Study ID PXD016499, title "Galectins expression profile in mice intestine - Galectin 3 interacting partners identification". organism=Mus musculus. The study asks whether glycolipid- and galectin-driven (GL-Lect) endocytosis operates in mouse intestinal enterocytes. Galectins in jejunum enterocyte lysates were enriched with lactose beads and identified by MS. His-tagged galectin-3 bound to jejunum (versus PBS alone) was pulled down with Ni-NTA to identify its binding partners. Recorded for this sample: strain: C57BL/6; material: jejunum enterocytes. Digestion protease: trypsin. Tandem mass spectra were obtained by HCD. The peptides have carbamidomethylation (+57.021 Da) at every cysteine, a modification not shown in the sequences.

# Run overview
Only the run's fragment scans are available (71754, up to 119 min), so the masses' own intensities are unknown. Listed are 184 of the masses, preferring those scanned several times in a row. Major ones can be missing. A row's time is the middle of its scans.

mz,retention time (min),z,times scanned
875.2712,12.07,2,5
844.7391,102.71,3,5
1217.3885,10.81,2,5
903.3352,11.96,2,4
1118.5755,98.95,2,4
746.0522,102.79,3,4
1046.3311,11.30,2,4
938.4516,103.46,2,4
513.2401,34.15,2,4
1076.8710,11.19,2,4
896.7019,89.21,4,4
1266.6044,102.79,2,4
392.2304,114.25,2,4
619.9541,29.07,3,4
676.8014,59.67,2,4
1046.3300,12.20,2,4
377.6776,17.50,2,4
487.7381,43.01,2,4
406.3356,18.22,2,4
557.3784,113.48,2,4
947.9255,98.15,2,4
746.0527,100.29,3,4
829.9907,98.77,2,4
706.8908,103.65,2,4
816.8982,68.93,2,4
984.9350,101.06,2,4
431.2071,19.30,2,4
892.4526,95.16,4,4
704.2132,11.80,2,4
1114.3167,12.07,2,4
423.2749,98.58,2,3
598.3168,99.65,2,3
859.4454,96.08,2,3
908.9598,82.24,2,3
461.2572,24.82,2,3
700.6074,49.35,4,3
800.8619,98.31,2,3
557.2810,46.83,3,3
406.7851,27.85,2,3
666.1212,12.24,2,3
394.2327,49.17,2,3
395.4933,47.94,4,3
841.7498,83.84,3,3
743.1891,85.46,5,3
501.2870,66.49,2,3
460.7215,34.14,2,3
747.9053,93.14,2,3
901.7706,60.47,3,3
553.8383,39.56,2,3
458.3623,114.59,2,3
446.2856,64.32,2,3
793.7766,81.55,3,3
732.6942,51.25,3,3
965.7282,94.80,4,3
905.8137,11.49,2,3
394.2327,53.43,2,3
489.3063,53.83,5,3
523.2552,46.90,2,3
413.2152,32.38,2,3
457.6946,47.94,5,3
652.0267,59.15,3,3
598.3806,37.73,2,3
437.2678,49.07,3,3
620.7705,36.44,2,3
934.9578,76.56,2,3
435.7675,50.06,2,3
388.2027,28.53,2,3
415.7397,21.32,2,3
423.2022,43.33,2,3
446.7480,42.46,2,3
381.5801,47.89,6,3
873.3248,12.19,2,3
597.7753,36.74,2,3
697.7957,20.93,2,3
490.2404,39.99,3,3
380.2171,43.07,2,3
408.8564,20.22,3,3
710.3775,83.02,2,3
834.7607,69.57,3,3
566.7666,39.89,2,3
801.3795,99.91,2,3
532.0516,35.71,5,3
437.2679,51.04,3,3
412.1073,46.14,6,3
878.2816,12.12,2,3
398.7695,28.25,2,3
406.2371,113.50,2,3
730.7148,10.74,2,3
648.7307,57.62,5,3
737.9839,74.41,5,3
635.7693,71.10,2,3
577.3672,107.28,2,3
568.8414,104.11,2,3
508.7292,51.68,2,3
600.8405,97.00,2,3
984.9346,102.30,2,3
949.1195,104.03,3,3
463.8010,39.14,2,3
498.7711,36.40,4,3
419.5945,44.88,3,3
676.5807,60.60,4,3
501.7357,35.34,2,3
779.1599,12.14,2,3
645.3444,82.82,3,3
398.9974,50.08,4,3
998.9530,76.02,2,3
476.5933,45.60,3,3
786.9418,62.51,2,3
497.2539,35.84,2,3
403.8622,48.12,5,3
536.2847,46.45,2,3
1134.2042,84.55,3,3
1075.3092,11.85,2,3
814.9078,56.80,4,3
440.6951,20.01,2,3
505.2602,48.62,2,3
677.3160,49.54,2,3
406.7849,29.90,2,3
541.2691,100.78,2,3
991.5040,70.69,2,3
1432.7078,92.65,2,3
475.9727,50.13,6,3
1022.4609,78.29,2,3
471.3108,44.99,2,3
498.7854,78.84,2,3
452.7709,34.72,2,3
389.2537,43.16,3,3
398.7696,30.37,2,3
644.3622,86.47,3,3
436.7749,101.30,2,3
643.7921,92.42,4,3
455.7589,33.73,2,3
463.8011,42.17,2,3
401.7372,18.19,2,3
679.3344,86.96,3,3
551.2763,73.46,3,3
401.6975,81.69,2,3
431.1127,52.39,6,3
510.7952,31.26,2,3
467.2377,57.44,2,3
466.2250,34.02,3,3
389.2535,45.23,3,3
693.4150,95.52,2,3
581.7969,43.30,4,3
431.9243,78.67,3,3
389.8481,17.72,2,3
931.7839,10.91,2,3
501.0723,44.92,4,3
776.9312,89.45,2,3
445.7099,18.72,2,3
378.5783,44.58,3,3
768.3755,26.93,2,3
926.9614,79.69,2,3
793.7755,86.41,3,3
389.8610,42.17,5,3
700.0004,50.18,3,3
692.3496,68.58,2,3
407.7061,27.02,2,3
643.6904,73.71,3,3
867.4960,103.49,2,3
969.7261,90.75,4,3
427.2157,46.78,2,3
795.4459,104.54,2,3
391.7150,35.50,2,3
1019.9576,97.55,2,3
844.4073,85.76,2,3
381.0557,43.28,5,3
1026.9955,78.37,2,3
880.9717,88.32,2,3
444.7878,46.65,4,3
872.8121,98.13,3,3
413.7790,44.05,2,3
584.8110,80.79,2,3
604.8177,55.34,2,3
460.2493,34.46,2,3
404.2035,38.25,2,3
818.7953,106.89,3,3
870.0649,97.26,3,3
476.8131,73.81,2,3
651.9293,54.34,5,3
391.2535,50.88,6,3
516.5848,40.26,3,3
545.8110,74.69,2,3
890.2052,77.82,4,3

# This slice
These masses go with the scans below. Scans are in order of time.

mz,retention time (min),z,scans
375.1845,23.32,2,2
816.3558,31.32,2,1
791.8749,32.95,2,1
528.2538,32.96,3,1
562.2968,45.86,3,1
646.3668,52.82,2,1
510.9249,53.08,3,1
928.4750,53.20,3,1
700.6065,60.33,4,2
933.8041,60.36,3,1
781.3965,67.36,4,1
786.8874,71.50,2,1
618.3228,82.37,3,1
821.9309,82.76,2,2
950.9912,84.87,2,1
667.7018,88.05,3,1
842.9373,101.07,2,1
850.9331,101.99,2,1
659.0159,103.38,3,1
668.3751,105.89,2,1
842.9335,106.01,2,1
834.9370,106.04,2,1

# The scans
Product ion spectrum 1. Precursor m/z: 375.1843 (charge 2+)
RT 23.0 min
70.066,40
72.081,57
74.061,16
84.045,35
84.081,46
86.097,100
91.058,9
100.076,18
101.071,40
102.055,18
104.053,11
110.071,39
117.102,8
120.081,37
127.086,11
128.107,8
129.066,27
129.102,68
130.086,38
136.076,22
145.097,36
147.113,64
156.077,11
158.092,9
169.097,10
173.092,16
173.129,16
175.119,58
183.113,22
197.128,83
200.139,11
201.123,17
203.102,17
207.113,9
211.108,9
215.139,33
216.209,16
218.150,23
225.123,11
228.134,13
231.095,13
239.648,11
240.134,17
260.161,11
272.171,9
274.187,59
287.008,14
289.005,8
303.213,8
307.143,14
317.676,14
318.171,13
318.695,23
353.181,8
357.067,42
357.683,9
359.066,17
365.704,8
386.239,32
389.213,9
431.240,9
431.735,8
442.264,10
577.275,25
What each peak is: 175.119 -> y1 +R, 274.187 -> y2 +V, 389.213 -> y3 +D, 577.275 -> y5 +GM, 173.092 -> b2 +AT, 158.092 -> y1-NH3, 145.097 -> a2, 72.081 -> imm(V), 74.061 -> imm(T), 104.053 -> imm(M)
Candidate sequences: {"ATGMDVR": 0.85, "another sequence or form": 0.15}

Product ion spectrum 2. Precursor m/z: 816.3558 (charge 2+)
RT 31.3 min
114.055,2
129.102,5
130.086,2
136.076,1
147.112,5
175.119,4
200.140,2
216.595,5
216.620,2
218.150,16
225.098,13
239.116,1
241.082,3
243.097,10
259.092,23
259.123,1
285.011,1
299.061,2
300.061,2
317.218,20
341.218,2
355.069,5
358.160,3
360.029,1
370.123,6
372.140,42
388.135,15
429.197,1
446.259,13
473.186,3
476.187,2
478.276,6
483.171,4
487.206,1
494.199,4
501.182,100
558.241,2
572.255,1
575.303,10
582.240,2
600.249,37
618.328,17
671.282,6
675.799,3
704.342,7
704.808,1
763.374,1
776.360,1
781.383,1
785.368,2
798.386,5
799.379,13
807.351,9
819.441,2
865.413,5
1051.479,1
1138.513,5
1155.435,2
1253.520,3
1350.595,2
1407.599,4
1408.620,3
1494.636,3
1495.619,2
What each peak is: 175.119 -> y1 +R, 478.276 -> y4 +GFV, 865.413 -> y8, 1051.479 -> y10 +AD, 1138.513 -> y11 +S, 1350.595 -> y13 +PN(+0.98), 675.799 -> y13++, 1407.599 -> y14 +G, 1494.636 -> y15 +S, 225.098 -> b2 +HS, 494.199 -> b5 +GPN(+0.98), 476.187 -> b5-H2O, 807.351 -> parent-H2O++
Candidate sequences: {"HSGPN(+0.98)SADSANDGFVR": 0.98}

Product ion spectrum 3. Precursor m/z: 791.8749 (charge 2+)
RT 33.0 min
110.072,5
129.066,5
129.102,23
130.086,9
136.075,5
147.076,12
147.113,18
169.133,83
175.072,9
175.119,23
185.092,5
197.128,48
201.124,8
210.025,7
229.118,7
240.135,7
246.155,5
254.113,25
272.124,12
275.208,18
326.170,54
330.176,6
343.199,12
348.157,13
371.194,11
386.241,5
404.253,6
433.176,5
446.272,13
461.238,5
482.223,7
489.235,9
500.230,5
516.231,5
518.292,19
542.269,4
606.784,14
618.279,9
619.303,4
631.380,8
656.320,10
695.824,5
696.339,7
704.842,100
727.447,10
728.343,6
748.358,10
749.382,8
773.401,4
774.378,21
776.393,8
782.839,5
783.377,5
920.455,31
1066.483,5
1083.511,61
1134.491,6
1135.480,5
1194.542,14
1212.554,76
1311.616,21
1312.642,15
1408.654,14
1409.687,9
What each peak is: 147.113 -> y1 +K, 275.208 -> y2 +K, 404.253 -> y3 +E, 518.292 -> y4 +N, 631.380 -> y5 +I, 920.455 -> y7 +EC, 1083.511 -> y8 +Y, 542.269 -> y8++, 1212.554 -> y9 +E, 606.784 -> y9++, 1311.616 -> y10 +V, 656.320 -> y10++, 1408.654 -> y11 +P, 704.842 -> y11++, 748.358 -> y12++ +S, 175.072 -> b2 +SS, 272.124 -> b3 +P, 371.194 -> b4 +V, 500.230 -> b5 +E, 129.102 -> y1-H2O, 130.086 -> y1-NH3, 386.241 -> y3-H2O, 773.401 -> y6-H2O, 774.378 -> y6-NH3, 1066.483 -> y8-NH3, 1194.542 -> y9-H2O, 695.824 -> y11-H2O++, 696.339 -> y11-NH3++, 254.113 -> b3-H2O, 482.223 -> b5-H2O, 147.076 -> a2, 343.199 -> a4, 169.133 -> internal PV-CO, 185.092 -> internal SP, 197.128 -> internal PV, 201.124 -> internal VE-CO, 229.118 -> internal VE, 326.170 -> internal PVE, 489.235 -> internal PVEY, 618.279 -> internal PVEYE, 136.075 -> imm(Y)
Candidate sequences: {"SSPVEYECINEKK": 0.99}

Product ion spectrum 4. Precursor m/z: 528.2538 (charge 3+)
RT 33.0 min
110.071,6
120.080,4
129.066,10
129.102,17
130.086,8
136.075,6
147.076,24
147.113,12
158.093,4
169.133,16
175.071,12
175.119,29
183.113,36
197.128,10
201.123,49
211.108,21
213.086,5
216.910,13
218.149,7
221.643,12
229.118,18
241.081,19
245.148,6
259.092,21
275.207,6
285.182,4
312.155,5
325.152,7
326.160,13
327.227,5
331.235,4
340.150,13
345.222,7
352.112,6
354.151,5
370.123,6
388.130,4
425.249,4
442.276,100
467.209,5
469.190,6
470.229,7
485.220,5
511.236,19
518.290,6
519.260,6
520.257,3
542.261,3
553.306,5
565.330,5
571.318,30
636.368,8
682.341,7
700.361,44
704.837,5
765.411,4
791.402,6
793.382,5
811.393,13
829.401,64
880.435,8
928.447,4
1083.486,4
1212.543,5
The same neutral mass as scan 3, at another charge and at about the same time. The peaks in common include that scan's b2, y1, y2, y4, y8++, y9 and y11++.
What each peak is: 147.113 -> y1 +K, 275.207 -> y2 +K, 518.290 -> y4 +NE, 791.402 -> y6 +CI, 542.261 -> y8++ +YE, 1212.543 -> y9 +E, 704.837 -> y11++ +PV, 470.229 -> y11+++, 175.071 -> b2 +SS, 129.102 -> y1-H2O, 130.086 -> y1-NH3, 147.076 -> a2, 136.075 -> imm(Y)
Candidate sequences: {"SSPVEYECINEKK": 0.90}
Likely also present: SSDEAYAIAK, charge 2, m/z 527.76; its peaks: 218.149 -> y2, 331.235 -> y3, 565.330 -> y5, 636.368 -> y6, 765.411 -> y7, 880.435 -> y8

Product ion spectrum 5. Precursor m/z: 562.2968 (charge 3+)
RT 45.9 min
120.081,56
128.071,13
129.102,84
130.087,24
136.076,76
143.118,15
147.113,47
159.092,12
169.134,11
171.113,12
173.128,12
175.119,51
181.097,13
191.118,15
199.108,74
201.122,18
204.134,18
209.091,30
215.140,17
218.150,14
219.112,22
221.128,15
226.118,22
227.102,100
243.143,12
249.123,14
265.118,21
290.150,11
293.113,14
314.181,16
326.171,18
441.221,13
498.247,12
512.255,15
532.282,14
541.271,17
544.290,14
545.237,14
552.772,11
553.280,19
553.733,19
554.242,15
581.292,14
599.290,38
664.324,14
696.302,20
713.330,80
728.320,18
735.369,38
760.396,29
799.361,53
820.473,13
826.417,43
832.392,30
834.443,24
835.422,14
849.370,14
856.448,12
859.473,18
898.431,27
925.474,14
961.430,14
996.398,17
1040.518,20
What each peak is: 175.119 -> y1 +R, 441.221 -> y3 +HE, 512.255 -> y4 +A, 599.290 -> y5 +S, 713.330 -> y6 +N, 826.417 -> y7 +I, 925.474 -> y8 +V, 1040.518 -> y9 +D, 243.143 -> b2 +NK, 314.181 -> b3 +A, 532.282 -> b5 +FA, 760.396 -> b7 +LD, 859.473 -> b8 +V, 696.302 -> y6-NH3, 226.118 -> b2-NH3, 290.150 -> internal AFA, 120.081 -> imm(F)
Candidate sequences: {"NKAFALDVINSAHER": 0.99}

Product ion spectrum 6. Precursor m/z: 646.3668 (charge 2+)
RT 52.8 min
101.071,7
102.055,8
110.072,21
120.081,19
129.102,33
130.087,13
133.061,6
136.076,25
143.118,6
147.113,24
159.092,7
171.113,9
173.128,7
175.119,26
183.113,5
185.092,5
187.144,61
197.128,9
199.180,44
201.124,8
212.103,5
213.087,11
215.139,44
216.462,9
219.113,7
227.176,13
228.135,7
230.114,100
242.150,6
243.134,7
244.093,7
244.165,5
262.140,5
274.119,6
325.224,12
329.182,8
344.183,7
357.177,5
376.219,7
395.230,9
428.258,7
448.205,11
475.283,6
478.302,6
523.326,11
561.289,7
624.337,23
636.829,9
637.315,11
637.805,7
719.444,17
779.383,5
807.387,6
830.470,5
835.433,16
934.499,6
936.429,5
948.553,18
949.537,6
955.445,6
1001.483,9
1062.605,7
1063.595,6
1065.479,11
What each peak is: 133.061 -> y1 +N, 230.114 -> y2 +P, 329.182 -> y3 +V, 624.337 -> y6 +PPT, 948.553 -> y9 +PVK, 215.139 -> b2 +TL, 344.183 -> b3 +E, 212.103 -> y2-H2O, 213.087 -> y2-NH3, 197.128 -> b2-H2O, 187.144 -> a2, 325.224 -> internal PVK, 395.230 -> internal PPTV, 102.055 -> imm(E)
Candidate sequences: {"TLEPVKPPTVPN": 0.99}

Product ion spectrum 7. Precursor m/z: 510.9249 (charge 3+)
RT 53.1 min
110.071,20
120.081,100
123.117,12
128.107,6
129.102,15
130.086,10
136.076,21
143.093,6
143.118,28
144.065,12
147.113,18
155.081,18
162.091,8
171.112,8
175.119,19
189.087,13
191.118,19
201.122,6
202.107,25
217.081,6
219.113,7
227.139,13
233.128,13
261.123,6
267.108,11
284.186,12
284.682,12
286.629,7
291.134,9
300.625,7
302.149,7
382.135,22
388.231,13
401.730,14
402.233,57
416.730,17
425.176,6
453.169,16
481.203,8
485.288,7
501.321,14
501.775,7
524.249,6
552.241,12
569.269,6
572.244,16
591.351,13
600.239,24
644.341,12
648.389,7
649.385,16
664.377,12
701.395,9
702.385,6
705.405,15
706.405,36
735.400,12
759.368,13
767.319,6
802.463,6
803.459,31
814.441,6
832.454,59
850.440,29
What each peak is: 147.113 -> y1 +K, 591.351 -> y5, 735.400 -> y7 +GS, 832.454 -> y8 +P, 416.730 -> y8++, 219.113 -> b2 +FA, 600.239 -> b5 +DEH, 300.625 -> b5++, 129.102 -> y1-H2O, 130.086 -> y1-NH3, 814.441 -> y8-H2O, 191.118 -> a2, 572.244 -> a5, 382.135 -> internal DEH, 453.169 -> internal ADEH, 481.203 -> internal DEHV, 110.071 -> imm(H), 120.081 -> imm(F)
Candidate sequences: {"FADEHVPGSPFTVK": 0.90}

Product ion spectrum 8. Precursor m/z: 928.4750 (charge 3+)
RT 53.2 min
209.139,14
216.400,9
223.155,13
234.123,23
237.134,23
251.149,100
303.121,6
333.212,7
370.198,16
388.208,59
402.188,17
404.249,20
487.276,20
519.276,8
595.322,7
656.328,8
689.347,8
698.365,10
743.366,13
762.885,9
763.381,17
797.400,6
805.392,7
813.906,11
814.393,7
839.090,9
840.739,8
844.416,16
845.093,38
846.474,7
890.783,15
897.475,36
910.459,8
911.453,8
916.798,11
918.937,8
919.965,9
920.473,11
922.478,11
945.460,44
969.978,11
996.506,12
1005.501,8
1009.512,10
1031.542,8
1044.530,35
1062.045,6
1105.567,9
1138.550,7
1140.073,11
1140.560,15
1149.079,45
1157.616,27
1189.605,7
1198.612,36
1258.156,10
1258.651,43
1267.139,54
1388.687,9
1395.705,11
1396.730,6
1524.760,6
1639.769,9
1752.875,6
What each peak is: 333.212 -> y3 +SVK, 404.249 -> y4 +A, 519.276 -> y5 +D, 656.328 -> y6 +H, 743.366 -> y7 +S, 844.416 -> y8 +T, 945.460 -> y9 +T, 1044.530 -> y10 +V, 1157.616 -> y11 +L, 1258.651 -> y12 +T, 1395.705 -> y13 +H, 698.365 -> y13++, 1524.760 -> y14 +E, 762.885 -> y14++, 1639.769 -> y15 +D, 1752.875 -> y16 +L, 969.978 -> y17++ +W, 1005.501 -> y18++ +A, 1062.045 -> y19++ +L, 1105.567 -> y20++ +S, 1149.079 -> y21++ +S, 1198.612 -> y22++ +V, 1267.139 -> y23++ +H, 845.093 -> y23+++, 890.783 -> y24+++ +H, 251.149 -> b2 +LH, 388.208 -> b3 +H, 487.276 -> b4 +V, 1031.542 -> b9, 1388.687 -> b12 +LDE, 763.381 -> b13++ +H, 813.906 -> b14++ +T, 919.965 -> b16++ +LV, 689.347 -> y13-H2O++, 996.506 -> y18-H2O++, 1140.073 -> y21-H2O++, 1140.560 -> y21-NH3++, 1189.605 -> y22-H2O++, 370.198 -> b3-H2O, 223.155 -> a2, 922.478 -> parent-H2O+++, 209.139 -> internal HV-CO, 237.134 -> internal HV, 920.473 -> b16++ iso1
Candidate sequences: {"LHHVSSLAWLDEHTLVTTSHDASVK": 0.99}

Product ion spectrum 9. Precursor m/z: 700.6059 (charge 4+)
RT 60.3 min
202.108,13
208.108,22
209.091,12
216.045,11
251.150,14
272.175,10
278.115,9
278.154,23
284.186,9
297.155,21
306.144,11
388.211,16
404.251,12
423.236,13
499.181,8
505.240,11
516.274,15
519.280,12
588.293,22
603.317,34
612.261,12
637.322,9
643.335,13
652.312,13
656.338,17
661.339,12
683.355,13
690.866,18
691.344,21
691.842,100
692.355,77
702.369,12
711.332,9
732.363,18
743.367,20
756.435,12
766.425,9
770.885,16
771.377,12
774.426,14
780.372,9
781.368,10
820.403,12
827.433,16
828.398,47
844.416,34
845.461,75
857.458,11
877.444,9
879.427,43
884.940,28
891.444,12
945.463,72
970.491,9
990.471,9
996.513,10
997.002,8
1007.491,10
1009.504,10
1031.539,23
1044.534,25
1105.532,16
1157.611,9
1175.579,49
Relative to scan 8, the neutral mass is about 15.99 Da heavier. The peaks in common include that scan's y4, y5, y6, y7, y8, y9, y10 and y11. Shifted by that mass, divided by the ion's charge: that scan's b13++ to 771.377, y14++ to 770.885.
What each peak is: 404.251 -> y4, 519.280 -> y5 +D, 656.338 -> y6 +H, 743.367 -> y7 +S, 844.416 -> y8 +T, 945.463 -> y9 +T, 1044.534 -> y10 +V, 1157.611 -> y11 +L, 770.885 -> y14++ +EH(+15.99)T, 828.398 -> y15++ +D, 884.940 -> y16++ +L, 652.312 -> y17+++ +W, 251.150 -> b2 +LH, 388.211 -> b3 +H, 661.339 -> b6 +VSS, 774.426 -> b7 +L, 845.461 -> b8 +A, 423.236 -> b8++, 1031.539 -> b9 +W, 516.274 -> b9++, 771.377 -> b13++, 643.335 -> b6-H2O, 499.181 -> internal DEH(+15.99)T
Candidate sequences: {"LHHVSSLAWLDEH(+15.99)TLVTTSHDASVK": 0.70, "another sequence or form": 0.30}

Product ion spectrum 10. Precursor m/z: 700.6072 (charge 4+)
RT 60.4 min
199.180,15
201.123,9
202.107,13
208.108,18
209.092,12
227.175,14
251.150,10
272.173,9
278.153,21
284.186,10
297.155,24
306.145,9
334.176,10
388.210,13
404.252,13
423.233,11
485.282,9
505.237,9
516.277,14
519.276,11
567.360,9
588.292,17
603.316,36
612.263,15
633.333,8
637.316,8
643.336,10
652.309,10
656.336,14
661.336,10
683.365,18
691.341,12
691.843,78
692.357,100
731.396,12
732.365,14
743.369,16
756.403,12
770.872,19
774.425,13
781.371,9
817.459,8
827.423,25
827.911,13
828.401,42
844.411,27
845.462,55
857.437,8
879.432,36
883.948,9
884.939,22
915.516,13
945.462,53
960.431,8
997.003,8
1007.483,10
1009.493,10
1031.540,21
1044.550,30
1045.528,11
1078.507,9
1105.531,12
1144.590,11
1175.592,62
Against scan 8, this peptide measures about 16.00 Da heavier. The peaks in common include that scan's b9, y4, y5, y6, y7, y8, y9 and y10. Moved by the same mass, divided by the ion's charge: that scan's y14++ to 770.872.
What each peak is: 404.252 -> y4, 519.276 -> y5 +D, 656.336 -> y6 +H, 743.369 -> y7 +S, 844.411 -> y8 +T, 945.462 -> y9 +T, 1044.550 -> y10 +V, 770.872 -> y14++, 828.401 -> y15++ +D, 884.939 -> y16++ +L, 652.309 -> y17+++ +W, 251.150 -> b2 +LH, 388.210 -> b3 +H, 661.336 -> b6 +VSS, 774.425 -> b7 +L, 845.462 -> b8 +A, 423.233 -> b8++, 1031.540 -> b9 +W, 516.277 -> b9++, 643.336 -> b6-H2O, 756.403 -> b7-H2O
Candidate sequences: {"LHHVSSLAWLDEH(+15.99)TLVTTSHDASVK": 0.70, "another sequence or form": 0.30}

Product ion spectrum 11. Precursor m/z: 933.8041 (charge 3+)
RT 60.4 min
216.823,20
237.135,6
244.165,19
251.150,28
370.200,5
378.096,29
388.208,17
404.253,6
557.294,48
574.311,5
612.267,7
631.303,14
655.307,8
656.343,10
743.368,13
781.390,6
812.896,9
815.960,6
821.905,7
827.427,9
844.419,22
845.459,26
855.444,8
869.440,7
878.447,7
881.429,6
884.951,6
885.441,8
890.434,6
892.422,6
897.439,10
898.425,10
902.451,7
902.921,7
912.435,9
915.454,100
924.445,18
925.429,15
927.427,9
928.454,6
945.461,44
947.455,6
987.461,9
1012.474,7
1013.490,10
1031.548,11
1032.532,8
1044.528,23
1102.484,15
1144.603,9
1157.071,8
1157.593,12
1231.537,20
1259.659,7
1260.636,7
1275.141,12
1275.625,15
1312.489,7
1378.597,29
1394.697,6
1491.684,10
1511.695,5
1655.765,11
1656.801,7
Against scan 8, this peptide measures about 15.99 Da heavier. Recurring here: that scan's b3, b9, y4, y6, y7, y8, y9 and y10. Moved by the same mass, divided by the ion's charge: scan 8's b14++ to 821.905, y15 to 1655.765, y18++ to 1013.490, y21++ to 1157.071, y23++ to 1275.141.
What each peak is: 404.253 -> y4, 656.343 -> y6 +HD, 743.368 -> y7 +S, 844.419 -> y8 +T, 945.461 -> y9 +T, 1044.528 -> y10 +V, 1655.765 -> y15, 884.951 -> y16++ +L, 1013.490 -> y18++ +AW, 1157.071 -> y21++ +SSL, 1275.141 -> y23++ +HV, 251.150 -> b2 +LH, 388.208 -> b3 +H, 574.311 -> b5 +VS, 845.459 -> b8 +SLA, 1031.548 -> b9 +W, 1259.659 -> b11 +LD, 821.905 -> b14++ +EH(+15.99)T, 878.447 -> b15++ +L, 928.454 -> y9-NH3, 1394.697 -> y13-NH3, 370.200 -> b3-H2O, 812.896 -> b14-H2O++, 869.440 -> b15-H2O++
Candidate sequences: {"LHHVSSLAWLDEH(+15.99)TLVTTSHDASVK": 0.70, "another sequence or form": 0.30}

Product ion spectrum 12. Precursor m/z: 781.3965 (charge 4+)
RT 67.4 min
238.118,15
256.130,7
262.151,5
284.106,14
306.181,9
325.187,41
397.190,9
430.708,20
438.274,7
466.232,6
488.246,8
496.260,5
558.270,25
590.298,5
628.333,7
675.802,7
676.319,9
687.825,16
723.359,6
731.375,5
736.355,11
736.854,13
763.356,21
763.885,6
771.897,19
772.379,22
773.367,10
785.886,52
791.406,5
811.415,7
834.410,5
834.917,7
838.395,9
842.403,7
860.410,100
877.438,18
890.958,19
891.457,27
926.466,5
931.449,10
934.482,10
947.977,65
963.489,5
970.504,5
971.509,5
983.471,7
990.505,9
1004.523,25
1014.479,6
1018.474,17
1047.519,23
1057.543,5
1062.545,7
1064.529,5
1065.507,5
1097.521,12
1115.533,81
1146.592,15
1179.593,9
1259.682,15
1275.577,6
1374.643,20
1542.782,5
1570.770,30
What each peak is: 262.151 -> y2 +SR, 488.246 -> y4 +PE, 763.356 -> y7 +SST, 860.410 -> y8 +P, 430.708 -> y8++, 931.449 -> y9 +A, 466.232 -> y9++, 1018.474 -> y10 +S, 1115.533 -> y11 +P, 558.270 -> y11++, 983.471 -> b8, 1275.577 -> b10 +YE, 1374.643 -> b11 +V, 687.825 -> b11++, 736.355 -> b12++ +P, 1570.770 -> b13 +V, 785.886 -> b13++, 834.410 -> b14++ +P, 890.958 -> b15++ +L, 947.977 -> b16++ +N, 1004.523 -> b17++ +I, 731.375 -> b19+++ +PS, 842.403 -> y8-H2O, 1097.521 -> y11-H2O, 238.118 -> internal PSA-H2O, 256.130 -> internal PSA, 325.187 -> internal PLN, 438.274 -> internal PLNI, 736.854 -> b12++ iso1, 834.917 -> b14++ iso1, 891.457 -> b15++ iso1
Candidate sequences: {"IYDPNHSRYEVPVPLNIPSAPSSTPESR": 0.99}

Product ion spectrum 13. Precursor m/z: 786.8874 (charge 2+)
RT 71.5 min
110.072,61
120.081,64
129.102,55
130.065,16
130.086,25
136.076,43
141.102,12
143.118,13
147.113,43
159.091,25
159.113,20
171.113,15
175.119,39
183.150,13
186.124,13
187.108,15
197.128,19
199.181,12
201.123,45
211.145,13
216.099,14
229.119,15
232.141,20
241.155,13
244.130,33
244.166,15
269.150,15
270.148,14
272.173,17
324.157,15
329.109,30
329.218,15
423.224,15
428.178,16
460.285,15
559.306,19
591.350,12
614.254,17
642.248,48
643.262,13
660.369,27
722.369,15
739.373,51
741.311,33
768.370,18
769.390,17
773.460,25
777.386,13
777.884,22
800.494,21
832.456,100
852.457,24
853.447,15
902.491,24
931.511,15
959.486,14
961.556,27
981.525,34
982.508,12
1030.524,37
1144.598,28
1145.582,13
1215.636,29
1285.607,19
What each peak is: 147.113 -> y1 +K, 591.350 -> y5, 832.456 -> y8 +PGS, 931.511 -> y9 +V, 642.248 -> b5, 741.311 -> b6 +V, 129.102 -> y1-H2O, 130.086 -> y1-NH3, 329.218 -> y3-H2O, 660.369 -> y6-H2O, 614.254 -> a5, 777.884 -> parent-H2O++, 110.072 -> imm(H), 120.081 -> imm(F)
Candidate sequences: {"(+42.01)-FADEHVPGSPFTVK": 0.35, "another sequence or form": 0.65}

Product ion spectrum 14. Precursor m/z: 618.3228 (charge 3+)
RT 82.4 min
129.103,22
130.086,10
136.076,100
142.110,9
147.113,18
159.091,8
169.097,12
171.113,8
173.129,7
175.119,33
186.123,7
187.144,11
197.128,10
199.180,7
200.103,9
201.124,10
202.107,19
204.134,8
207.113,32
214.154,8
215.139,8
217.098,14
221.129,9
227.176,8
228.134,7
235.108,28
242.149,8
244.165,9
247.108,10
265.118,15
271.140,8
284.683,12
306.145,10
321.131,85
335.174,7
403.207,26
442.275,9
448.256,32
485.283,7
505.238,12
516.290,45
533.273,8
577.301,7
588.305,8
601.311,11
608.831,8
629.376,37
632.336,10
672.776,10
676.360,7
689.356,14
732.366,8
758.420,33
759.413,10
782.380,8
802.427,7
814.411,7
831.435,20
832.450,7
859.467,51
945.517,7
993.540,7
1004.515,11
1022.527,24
What each peak is: 175.119 -> y1 +R, 403.207 -> y3 +NN, 202.107 -> y3++, 516.290 -> y4 +L, 629.376 -> y5 +L, 758.420 -> y6 +E, 859.467 -> y7 +T, 1022.527 -> y8 +Y, 235.108 -> b2 +AY, 306.145 -> b3 +A, 505.238 -> b5 +QA, 732.366 -> b7 +LN, 831.435 -> b8 +V, 1004.515 -> y8-H2O, 217.098 -> b2-H2O, 814.411 -> b8-NH3, 207.113 -> a2, 199.180 -> internal LL-CO, 200.103 -> internal AQ, 227.176 -> internal LL, 228.134 -> internal LN, 247.108 -> internal YT-H2O, 265.118 -> internal YT, 271.140 -> internal AQA, 136.076 -> imm(Y)
Candidate sequences: {"AYAQALNVYTELLNNR": 0.99}

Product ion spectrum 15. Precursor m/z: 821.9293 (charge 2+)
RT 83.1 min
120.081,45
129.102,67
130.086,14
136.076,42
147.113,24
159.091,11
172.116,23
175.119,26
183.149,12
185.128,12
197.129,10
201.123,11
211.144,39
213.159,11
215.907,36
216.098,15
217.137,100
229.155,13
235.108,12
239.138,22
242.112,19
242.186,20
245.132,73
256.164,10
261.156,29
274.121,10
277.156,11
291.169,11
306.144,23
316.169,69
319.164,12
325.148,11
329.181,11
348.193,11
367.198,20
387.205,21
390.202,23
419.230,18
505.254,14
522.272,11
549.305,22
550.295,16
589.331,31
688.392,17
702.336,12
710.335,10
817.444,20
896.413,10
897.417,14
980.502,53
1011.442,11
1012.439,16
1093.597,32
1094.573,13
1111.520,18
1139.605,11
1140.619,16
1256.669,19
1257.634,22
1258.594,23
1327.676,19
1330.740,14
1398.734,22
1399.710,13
What each peak is: 261.156 -> y2 +KN, 589.331 -> y5 +SQL, 688.392 -> y6 +V, 817.444 -> y7 +E, 980.502 -> y8 +Y, 1093.597 -> y9 +L, 1256.669 -> y10 +Y, 1327.676 -> y11 +A, 1398.734 -> y12 +A, 245.132 -> b2 +ML, 316.169 -> b3 +A, 387.205 -> b4 +A, 217.137 -> a2, 256.164 -> internal LAA, 306.144 -> internal AAY, 329.181 -> internal SQL, 348.193 -> internal AYL, 419.230 -> internal LAAY, 136.076 -> imm(Y)
Candidate sequences: {"MLAAYLYEVSQLKN": 0.99}

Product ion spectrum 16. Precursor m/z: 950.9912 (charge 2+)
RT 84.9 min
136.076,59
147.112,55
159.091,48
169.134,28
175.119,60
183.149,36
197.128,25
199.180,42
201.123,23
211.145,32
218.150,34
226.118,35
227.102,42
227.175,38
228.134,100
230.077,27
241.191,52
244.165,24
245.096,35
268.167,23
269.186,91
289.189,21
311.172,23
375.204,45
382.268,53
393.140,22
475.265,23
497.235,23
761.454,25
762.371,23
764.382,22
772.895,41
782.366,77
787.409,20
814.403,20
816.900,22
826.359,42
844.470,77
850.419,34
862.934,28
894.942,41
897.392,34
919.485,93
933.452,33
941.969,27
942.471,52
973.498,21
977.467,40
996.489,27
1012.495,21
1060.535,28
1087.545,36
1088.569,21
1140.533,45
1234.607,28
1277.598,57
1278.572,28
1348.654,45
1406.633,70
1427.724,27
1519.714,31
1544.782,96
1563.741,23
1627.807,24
What each peak is: 147.112 -> y1 +K, 218.150 -> y2 +A, 289.189 -> y3 +A, 475.265 -> y4 +W, 762.371 -> y7 +ASE, 977.467 -> y9 +SQ, 1140.533 -> y10 +Y, 1277.598 -> y11 +H, 1406.633 -> y12 +E, 1519.714 -> y13 +L, 816.900 -> y14++ +I, 269.186 -> b2 +(+42.01)-LI, 382.268 -> b3 +I, 761.454 -> b6 +LEH, 201.123 -> y2-NH3, 241.191 -> a2, 942.471 -> parent-NH3++, 136.076 -> imm(Y), 159.091 -> imm(W)
Candidate sequences: {"(+42.01)-LIILEHYSQASEWAAK": 0.80, "another sequence or form": 0.20}

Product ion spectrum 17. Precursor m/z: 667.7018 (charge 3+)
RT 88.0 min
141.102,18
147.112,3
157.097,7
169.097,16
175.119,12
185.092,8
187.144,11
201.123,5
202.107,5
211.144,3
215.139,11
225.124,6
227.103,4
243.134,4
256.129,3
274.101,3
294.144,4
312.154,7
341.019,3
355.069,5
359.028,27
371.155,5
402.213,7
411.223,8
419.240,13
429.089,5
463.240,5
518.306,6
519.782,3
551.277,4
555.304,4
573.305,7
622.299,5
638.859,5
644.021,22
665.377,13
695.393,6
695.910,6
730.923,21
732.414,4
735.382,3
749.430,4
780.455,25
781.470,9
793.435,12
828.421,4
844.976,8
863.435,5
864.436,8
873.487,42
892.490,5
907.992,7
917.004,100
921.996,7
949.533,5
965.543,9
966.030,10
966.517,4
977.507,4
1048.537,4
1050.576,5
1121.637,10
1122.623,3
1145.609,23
What each peak is: 175.119 -> y1 +R, 419.240 -> y3 +PF, 518.306 -> y4 +V, 665.377 -> y5 +F, 793.435 -> y6 +Q, 638.859 -> y10++, 730.923 -> y12++ +AI, 780.455 -> y13++ +V, 844.976 -> y14++ +E, 873.487 -> y15++ +G, 917.004 -> y16++ +S, 644.021 -> y17+++ +P, 169.097 -> b2 +AP, 256.129 -> b3 +S, 555.304 -> b11++, 402.213 -> y3-NH3, 907.992 -> y16-H2O++, 141.102 -> a2, 157.097 -> internal PS-CO, 185.092 -> internal PS, 274.101 -> internal SGE, 371.155 -> internal PSGE
Candidate sequences: {"APSGEVAIRDIVQFVPFR": 0.99}

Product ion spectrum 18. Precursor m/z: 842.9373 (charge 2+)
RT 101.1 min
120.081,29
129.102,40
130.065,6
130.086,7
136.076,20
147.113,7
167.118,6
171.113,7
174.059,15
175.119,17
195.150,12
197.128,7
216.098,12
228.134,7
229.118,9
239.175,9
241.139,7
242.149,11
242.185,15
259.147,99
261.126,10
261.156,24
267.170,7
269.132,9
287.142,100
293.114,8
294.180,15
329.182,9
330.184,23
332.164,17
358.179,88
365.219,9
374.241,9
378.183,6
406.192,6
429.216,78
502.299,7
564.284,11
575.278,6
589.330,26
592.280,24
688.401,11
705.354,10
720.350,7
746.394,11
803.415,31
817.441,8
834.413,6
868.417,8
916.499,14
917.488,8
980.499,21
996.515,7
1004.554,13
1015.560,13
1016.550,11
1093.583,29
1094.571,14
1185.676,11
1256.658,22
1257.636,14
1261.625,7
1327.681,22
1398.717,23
Against scan 15, the neutral mass is about 42.02 Da heavier. Recurring here: scan 15's y5, y6, y7, y8, y9, y10, y11 and y12. Moved by the same mass: that scan's b2 to 287.142, b3 to 358.179, b4 to 429.216.
What each peak is: 261.156 -> y2 +KN, 374.241 -> y3 +L, 502.299 -> y4 +Q, 589.330 -> y5 +S, 688.401 -> y6 +V, 817.441 -> y7 +E, 980.499 -> y8 +Y, 1093.583 -> y9 +L, 1256.658 -> y10 +Y, 1327.681 -> y11 +A, 1398.717 -> y12 +A, 174.059 -> b1 +(+42.01)-M, 287.142 -> b2 +L, 358.179 -> b3 +A, 429.216 -> b4 +A, 592.280 -> b5 +Y, 705.354 -> b6 +L, 868.417 -> b7 +Y, 269.132 -> b2-H2O, 259.147 -> a2, 330.184 -> a3, 564.284 -> a5, 834.413 -> parent-NH3++, 216.098 -> internal SQ, 229.118 -> internal EV, 242.149 -> internal QL, 242.185 -> internal LK, 293.114 -> internal YE, 329.182 -> internal SQL, 136.076 -> imm(Y)
Candidate sequences: {"(+42.01)-MLAAYLYEVSQLKN": 0.85, "another sequence or form": 0.15}

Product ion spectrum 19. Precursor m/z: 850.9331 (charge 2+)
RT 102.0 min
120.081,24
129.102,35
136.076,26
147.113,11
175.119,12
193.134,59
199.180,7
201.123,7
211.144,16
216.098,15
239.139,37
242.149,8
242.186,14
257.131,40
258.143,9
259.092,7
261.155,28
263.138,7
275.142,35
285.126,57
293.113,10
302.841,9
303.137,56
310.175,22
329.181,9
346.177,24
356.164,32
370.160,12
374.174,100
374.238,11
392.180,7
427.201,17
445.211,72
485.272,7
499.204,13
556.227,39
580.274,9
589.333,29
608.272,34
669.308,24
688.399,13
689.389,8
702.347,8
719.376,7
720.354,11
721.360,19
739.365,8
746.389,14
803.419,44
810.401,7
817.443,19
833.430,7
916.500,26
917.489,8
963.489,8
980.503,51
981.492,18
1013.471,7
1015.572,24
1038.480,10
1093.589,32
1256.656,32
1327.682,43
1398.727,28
Relative to scan 18, the neutral mass is about 15.99 Da heavier. Recurring here: that scan's y5, y6, y7, y8, y9, y10, y11 and y12. Moved by the same mass: that scan's b2 to 303.137, b3 to 374.174, b4 to 445.211, b5 to 608.272, b6 to 721.360.
What each peak is: 261.155 -> y2 +KN, 374.238 -> y3 +L, 589.333 -> y5 +SQ, 688.399 -> y6 +V, 817.443 -> y7 +E, 980.503 -> y8 +Y, 1093.589 -> y9 +L, 1256.656 -> y10 +Y, 1327.682 -> y11 +A, 1398.727 -> y12 +A, 303.137 -> b2 +(+42.01)-M(+15.99)L, 374.174 -> b3 +A, 445.211 -> b4 +A, 608.272 -> b5 +Y, 721.360 -> b6 +L, 1013.471 -> b8 +YE, 485.272 -> y4-NH3, 239.139 -> b2-CH4SO, 285.126 -> b2-H2O, 310.175 -> b3-CH4SO, 356.164 -> b3-H2O, 427.201 -> b4-H2O, 275.142 -> a2, 346.177 -> a3, 216.098 -> internal SQ, 242.149 -> internal QL, 242.186 -> internal LK, 293.113 -> internal YE, 329.181 -> internal SQL, 392.180 -> internal YEV, 136.076 -> imm(Y)
Candidate sequences: {"(+42.01)-M(+15.99)LAAYLYEVSQLKN": 0.55, "another sequence or form": 0.45}

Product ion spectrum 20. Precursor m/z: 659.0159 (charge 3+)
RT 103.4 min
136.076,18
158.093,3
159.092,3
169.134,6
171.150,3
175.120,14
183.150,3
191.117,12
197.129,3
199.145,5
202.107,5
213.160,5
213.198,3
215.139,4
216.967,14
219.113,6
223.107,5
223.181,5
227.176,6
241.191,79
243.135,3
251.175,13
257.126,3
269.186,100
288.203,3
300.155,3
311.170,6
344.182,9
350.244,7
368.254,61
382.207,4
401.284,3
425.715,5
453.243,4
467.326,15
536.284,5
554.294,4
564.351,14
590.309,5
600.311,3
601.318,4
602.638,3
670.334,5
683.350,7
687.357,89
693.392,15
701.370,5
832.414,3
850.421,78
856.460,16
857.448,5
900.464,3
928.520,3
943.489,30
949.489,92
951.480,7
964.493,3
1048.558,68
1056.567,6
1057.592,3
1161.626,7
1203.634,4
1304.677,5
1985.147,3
What each peak is: 175.120 -> y1 +R, 288.203 -> y2 +L, 401.284 -> y3 +L, 564.351 -> y4 +Y, 693.392 -> y5 +E, 856.460 -> y6 +Y, 943.489 -> y7 +S, 1056.567 -> y8 +L, 1203.634 -> y9 +F, 1304.677 -> y10 +T, 219.113 -> b2 +AF, 600.311 -> b6, 158.093 -> y1-NH3, 191.117 -> a2, 136.076 -> imm(Y)
Candidate sequences: {"AFPVNAATFLSYEYLLR": 0.99}

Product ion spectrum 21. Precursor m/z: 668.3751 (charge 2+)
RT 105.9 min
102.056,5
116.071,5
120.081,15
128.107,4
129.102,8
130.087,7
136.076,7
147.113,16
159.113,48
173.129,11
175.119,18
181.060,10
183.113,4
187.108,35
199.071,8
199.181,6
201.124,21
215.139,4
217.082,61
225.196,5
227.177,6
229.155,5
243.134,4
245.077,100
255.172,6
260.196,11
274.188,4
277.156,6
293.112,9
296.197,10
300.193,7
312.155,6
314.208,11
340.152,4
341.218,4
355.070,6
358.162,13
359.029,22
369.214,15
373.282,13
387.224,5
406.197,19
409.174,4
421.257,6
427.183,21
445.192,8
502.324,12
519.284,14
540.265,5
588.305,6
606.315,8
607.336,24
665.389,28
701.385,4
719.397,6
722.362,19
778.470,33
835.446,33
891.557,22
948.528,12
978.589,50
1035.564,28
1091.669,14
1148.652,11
What each peak is: 147.113 -> y1 +K, 260.196 -> y2 +L, 373.282 -> y3 +L, 502.324 -> y4 +E, 665.389 -> y5 +Y, 778.470 -> y6 +L, 891.557 -> y7 +L, 978.589 -> y8 +S, 1091.669 -> y9 +L, 245.077 -> b2 +DE, 358.162 -> b3 +L, 445.192 -> b4 +S, 129.102 -> y1-H2O, 130.087 -> y1-NH3, 340.152 -> b3-H2O, 427.183 -> b4-H2O, 540.265 -> b5-H2O, 217.082 -> a2, 173.129 -> internal LS-CO, 183.113 -> internal LS-H2O, 199.181 -> internal LL-CO, 201.124 -> internal LS, 215.139 -> internal EL-CO, 227.177 -> internal LL, 243.134 -> internal EL, 277.156 -> internal LY, 293.112 -> internal YE, 296.197 -> internal LSL-H2O, 314.208 -> internal LSL, 406.197 -> internal LYE, 519.284 -> internal LLYE, 102.056 -> imm(E), 136.076 -> imm(Y)
Candidate sequences: {"DELSLLYELLK": 0.99}

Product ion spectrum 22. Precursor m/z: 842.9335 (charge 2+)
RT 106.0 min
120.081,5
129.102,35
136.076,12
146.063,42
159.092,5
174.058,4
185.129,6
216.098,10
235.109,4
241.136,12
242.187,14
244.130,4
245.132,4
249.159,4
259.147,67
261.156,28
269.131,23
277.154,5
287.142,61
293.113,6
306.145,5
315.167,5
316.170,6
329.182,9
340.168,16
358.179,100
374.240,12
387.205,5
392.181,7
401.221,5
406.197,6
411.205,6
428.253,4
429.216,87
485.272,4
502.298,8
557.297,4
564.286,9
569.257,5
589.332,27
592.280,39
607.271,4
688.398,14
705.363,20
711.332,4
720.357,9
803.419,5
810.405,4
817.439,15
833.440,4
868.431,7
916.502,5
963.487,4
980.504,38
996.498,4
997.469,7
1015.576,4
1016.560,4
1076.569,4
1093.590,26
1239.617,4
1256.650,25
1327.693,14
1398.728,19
Compared with scan 15, the neutral mass is about 42.01 Da heavier. The peaks in common include that scan's y5, y6, y7, y8, y9, y10, y11 and y12. Shifted by that mass: scan 15's b2 to 287.142, b3 to 358.179, b4 to 429.216.
What each peak is: 261.156 -> y2 +KN, 374.240 -> y3 +L, 502.298 -> y4 +Q, 589.332 -> y5 +S, 688.398 -> y6 +V, 817.439 -> y7 +E, 980.504 -> y8 +Y, 1093.590 -> y9 +L, 1256.650 -> y10 +Y, 1327.693 -> y11 +A, 1398.728 -> y12 +A, 174.058 -> b1 +(+26.02)-M(+15.99), 287.142 -> b2 +L, 358.179 -> b3 +A, 429.216 -> b4 +A, 592.280 -> b5 +Y, 705.363 -> b6 +L, 868.431 -> b7 +Y, 997.469 -> b8 +E, 244.130 -> y2-NH3, 485.272 -> y4-NH3, 1076.569 -> y9-NH3, 1239.617 -> y10-NH3, 269.131 -> b2-H2O, 340.168 -> b3-H2O, 411.205 -> b4-H2O, 146.063 -> a1, 259.147 -> a2, 401.221 -> a4, 564.286 -> a5, 185.129 -> internal LA, 216.098 -> internal SQ, 235.109 -> internal AY, 242.187 -> internal LK, 249.159 -> internal YL-CO, 277.154 -> internal YL, 293.113 -> internal YE, 306.145 -> internal AAY, 315.167 -> internal VSQ, 329.182 -> internal SQL, 392.181 -> internal YEV, 406.197 -> internal LYE, 428.253 -> internal VSQL, 569.257 -> internal YLYE, 136.076 -> imm(Y)
Candidate sequences: {"(+26.02)-M(+15.99)LAAYLYEVSQLKN": 0.90}

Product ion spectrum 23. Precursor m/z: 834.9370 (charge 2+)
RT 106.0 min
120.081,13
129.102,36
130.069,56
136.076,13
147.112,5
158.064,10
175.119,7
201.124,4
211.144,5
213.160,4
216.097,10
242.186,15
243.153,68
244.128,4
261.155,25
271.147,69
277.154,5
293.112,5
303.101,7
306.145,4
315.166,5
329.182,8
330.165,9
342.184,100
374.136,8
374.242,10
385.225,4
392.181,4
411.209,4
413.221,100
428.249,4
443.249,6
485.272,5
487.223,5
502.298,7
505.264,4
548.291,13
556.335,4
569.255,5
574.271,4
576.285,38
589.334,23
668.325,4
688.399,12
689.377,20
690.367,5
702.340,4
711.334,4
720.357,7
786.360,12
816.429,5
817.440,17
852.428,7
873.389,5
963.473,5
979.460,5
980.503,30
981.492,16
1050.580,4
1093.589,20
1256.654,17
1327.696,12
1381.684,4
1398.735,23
Compared with scan 22, this peptide measures about 15.99 Da lighter. The peaks in common include scan 22's y5, y6, y7, y8, y9, y10, y11 and y12. Shifted by that mass: that scan's b1 to 158.064, b2 to 271.147, b3 to 342.184, b4 to 413.221, b5 to 576.285.
What each peak is: 261.155 -> y2 +KN, 374.242 -> y3 +L, 502.298 -> y4 +Q, 589.334 -> y5 +S, 688.399 -> y6 +V, 817.440 -> y7 +E, 980.503 -> y8 +Y, 1093.589 -> y9 +L, 1256.654 -> y10 +Y, 1327.696 -> y11 +A, 1398.735 -> y12 +A, 158.064 -> b1 +(+26.02)-M, 271.147 -> b2 +L, 342.184 -> b3 +A, 413.221 -> b4 +A, 576.285 -> b5 +Y, 689.377 -> b6 +L, 852.428 -> b7 +Y, 244.128 -> y2-NH3, 485.272 -> y4-NH3, 1381.684 -> y12-NH3, 963.473 -> b8-H2O, 130.069 -> a1, 243.153 -> a2, 385.225 -> a4, 548.291 -> a5, 216.097 -> internal SQ, 242.186 -> internal LK, 277.154 -> internal YL, 293.112 -> internal YE, 306.145 -> internal AAY, 315.166 -> internal VSQ, 329.182 -> internal SQL, 392.181 -> internal YEV, 428.249 -> internal VSQL, 505.264 -> internal LYEV, 136.076 -> imm(Y)
Candidate sequences: {"(+26.02)-MLAAYLYEVSQLKN": 0.90}

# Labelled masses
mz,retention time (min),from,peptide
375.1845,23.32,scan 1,ATGMDVR
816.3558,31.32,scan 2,HSGPN(+0.98)SADSANDGFVR
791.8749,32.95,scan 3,SSPVEYECINEKK
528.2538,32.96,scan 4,SSPVEYECINEKK
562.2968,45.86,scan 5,NKAFALDVINSAHER
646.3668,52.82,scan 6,TLEPVKPPTVPN
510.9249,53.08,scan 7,FADEHVPGSPFTVK
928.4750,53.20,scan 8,LHHVSSLAWLDEHTLVTTSHDASVK
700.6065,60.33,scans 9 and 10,LHHVSSLAWLDEH(+15.99)TLVTTSHDASVK (uncertain)
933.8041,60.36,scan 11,LHHVSSLAWLDEH(+15.99)TLVTTSHDASVK (uncertain)
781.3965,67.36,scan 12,IYDPNHSRYEVPVPLNIPSAPSSTPESR
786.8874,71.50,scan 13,(+42.01)-FADEHVPGSPFTVK (only a guess)
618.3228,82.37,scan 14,AYAQALNVYTELLNNR
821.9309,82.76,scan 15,MLAAYLYEVSQLKN
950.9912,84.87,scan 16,(+42.01)-LIILEHYSQASEWAAK (uncertain)
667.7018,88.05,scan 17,APSGEVAIRDIVQFVPFR
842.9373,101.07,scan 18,(+42.01)-MLAAYLYEVSQLKN
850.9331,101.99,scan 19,(+42.01)-M(+15.99)LAAYLYEVSQLKN (uncertain)
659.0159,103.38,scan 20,AFPVNAATFLSYEYLLR
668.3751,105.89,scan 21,DELSLLYELLK
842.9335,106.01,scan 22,(+26.02)-M(+15.99)LAAYLYEVSQLKN
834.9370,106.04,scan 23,(+26.02)-MLAAYLYEVSQLKN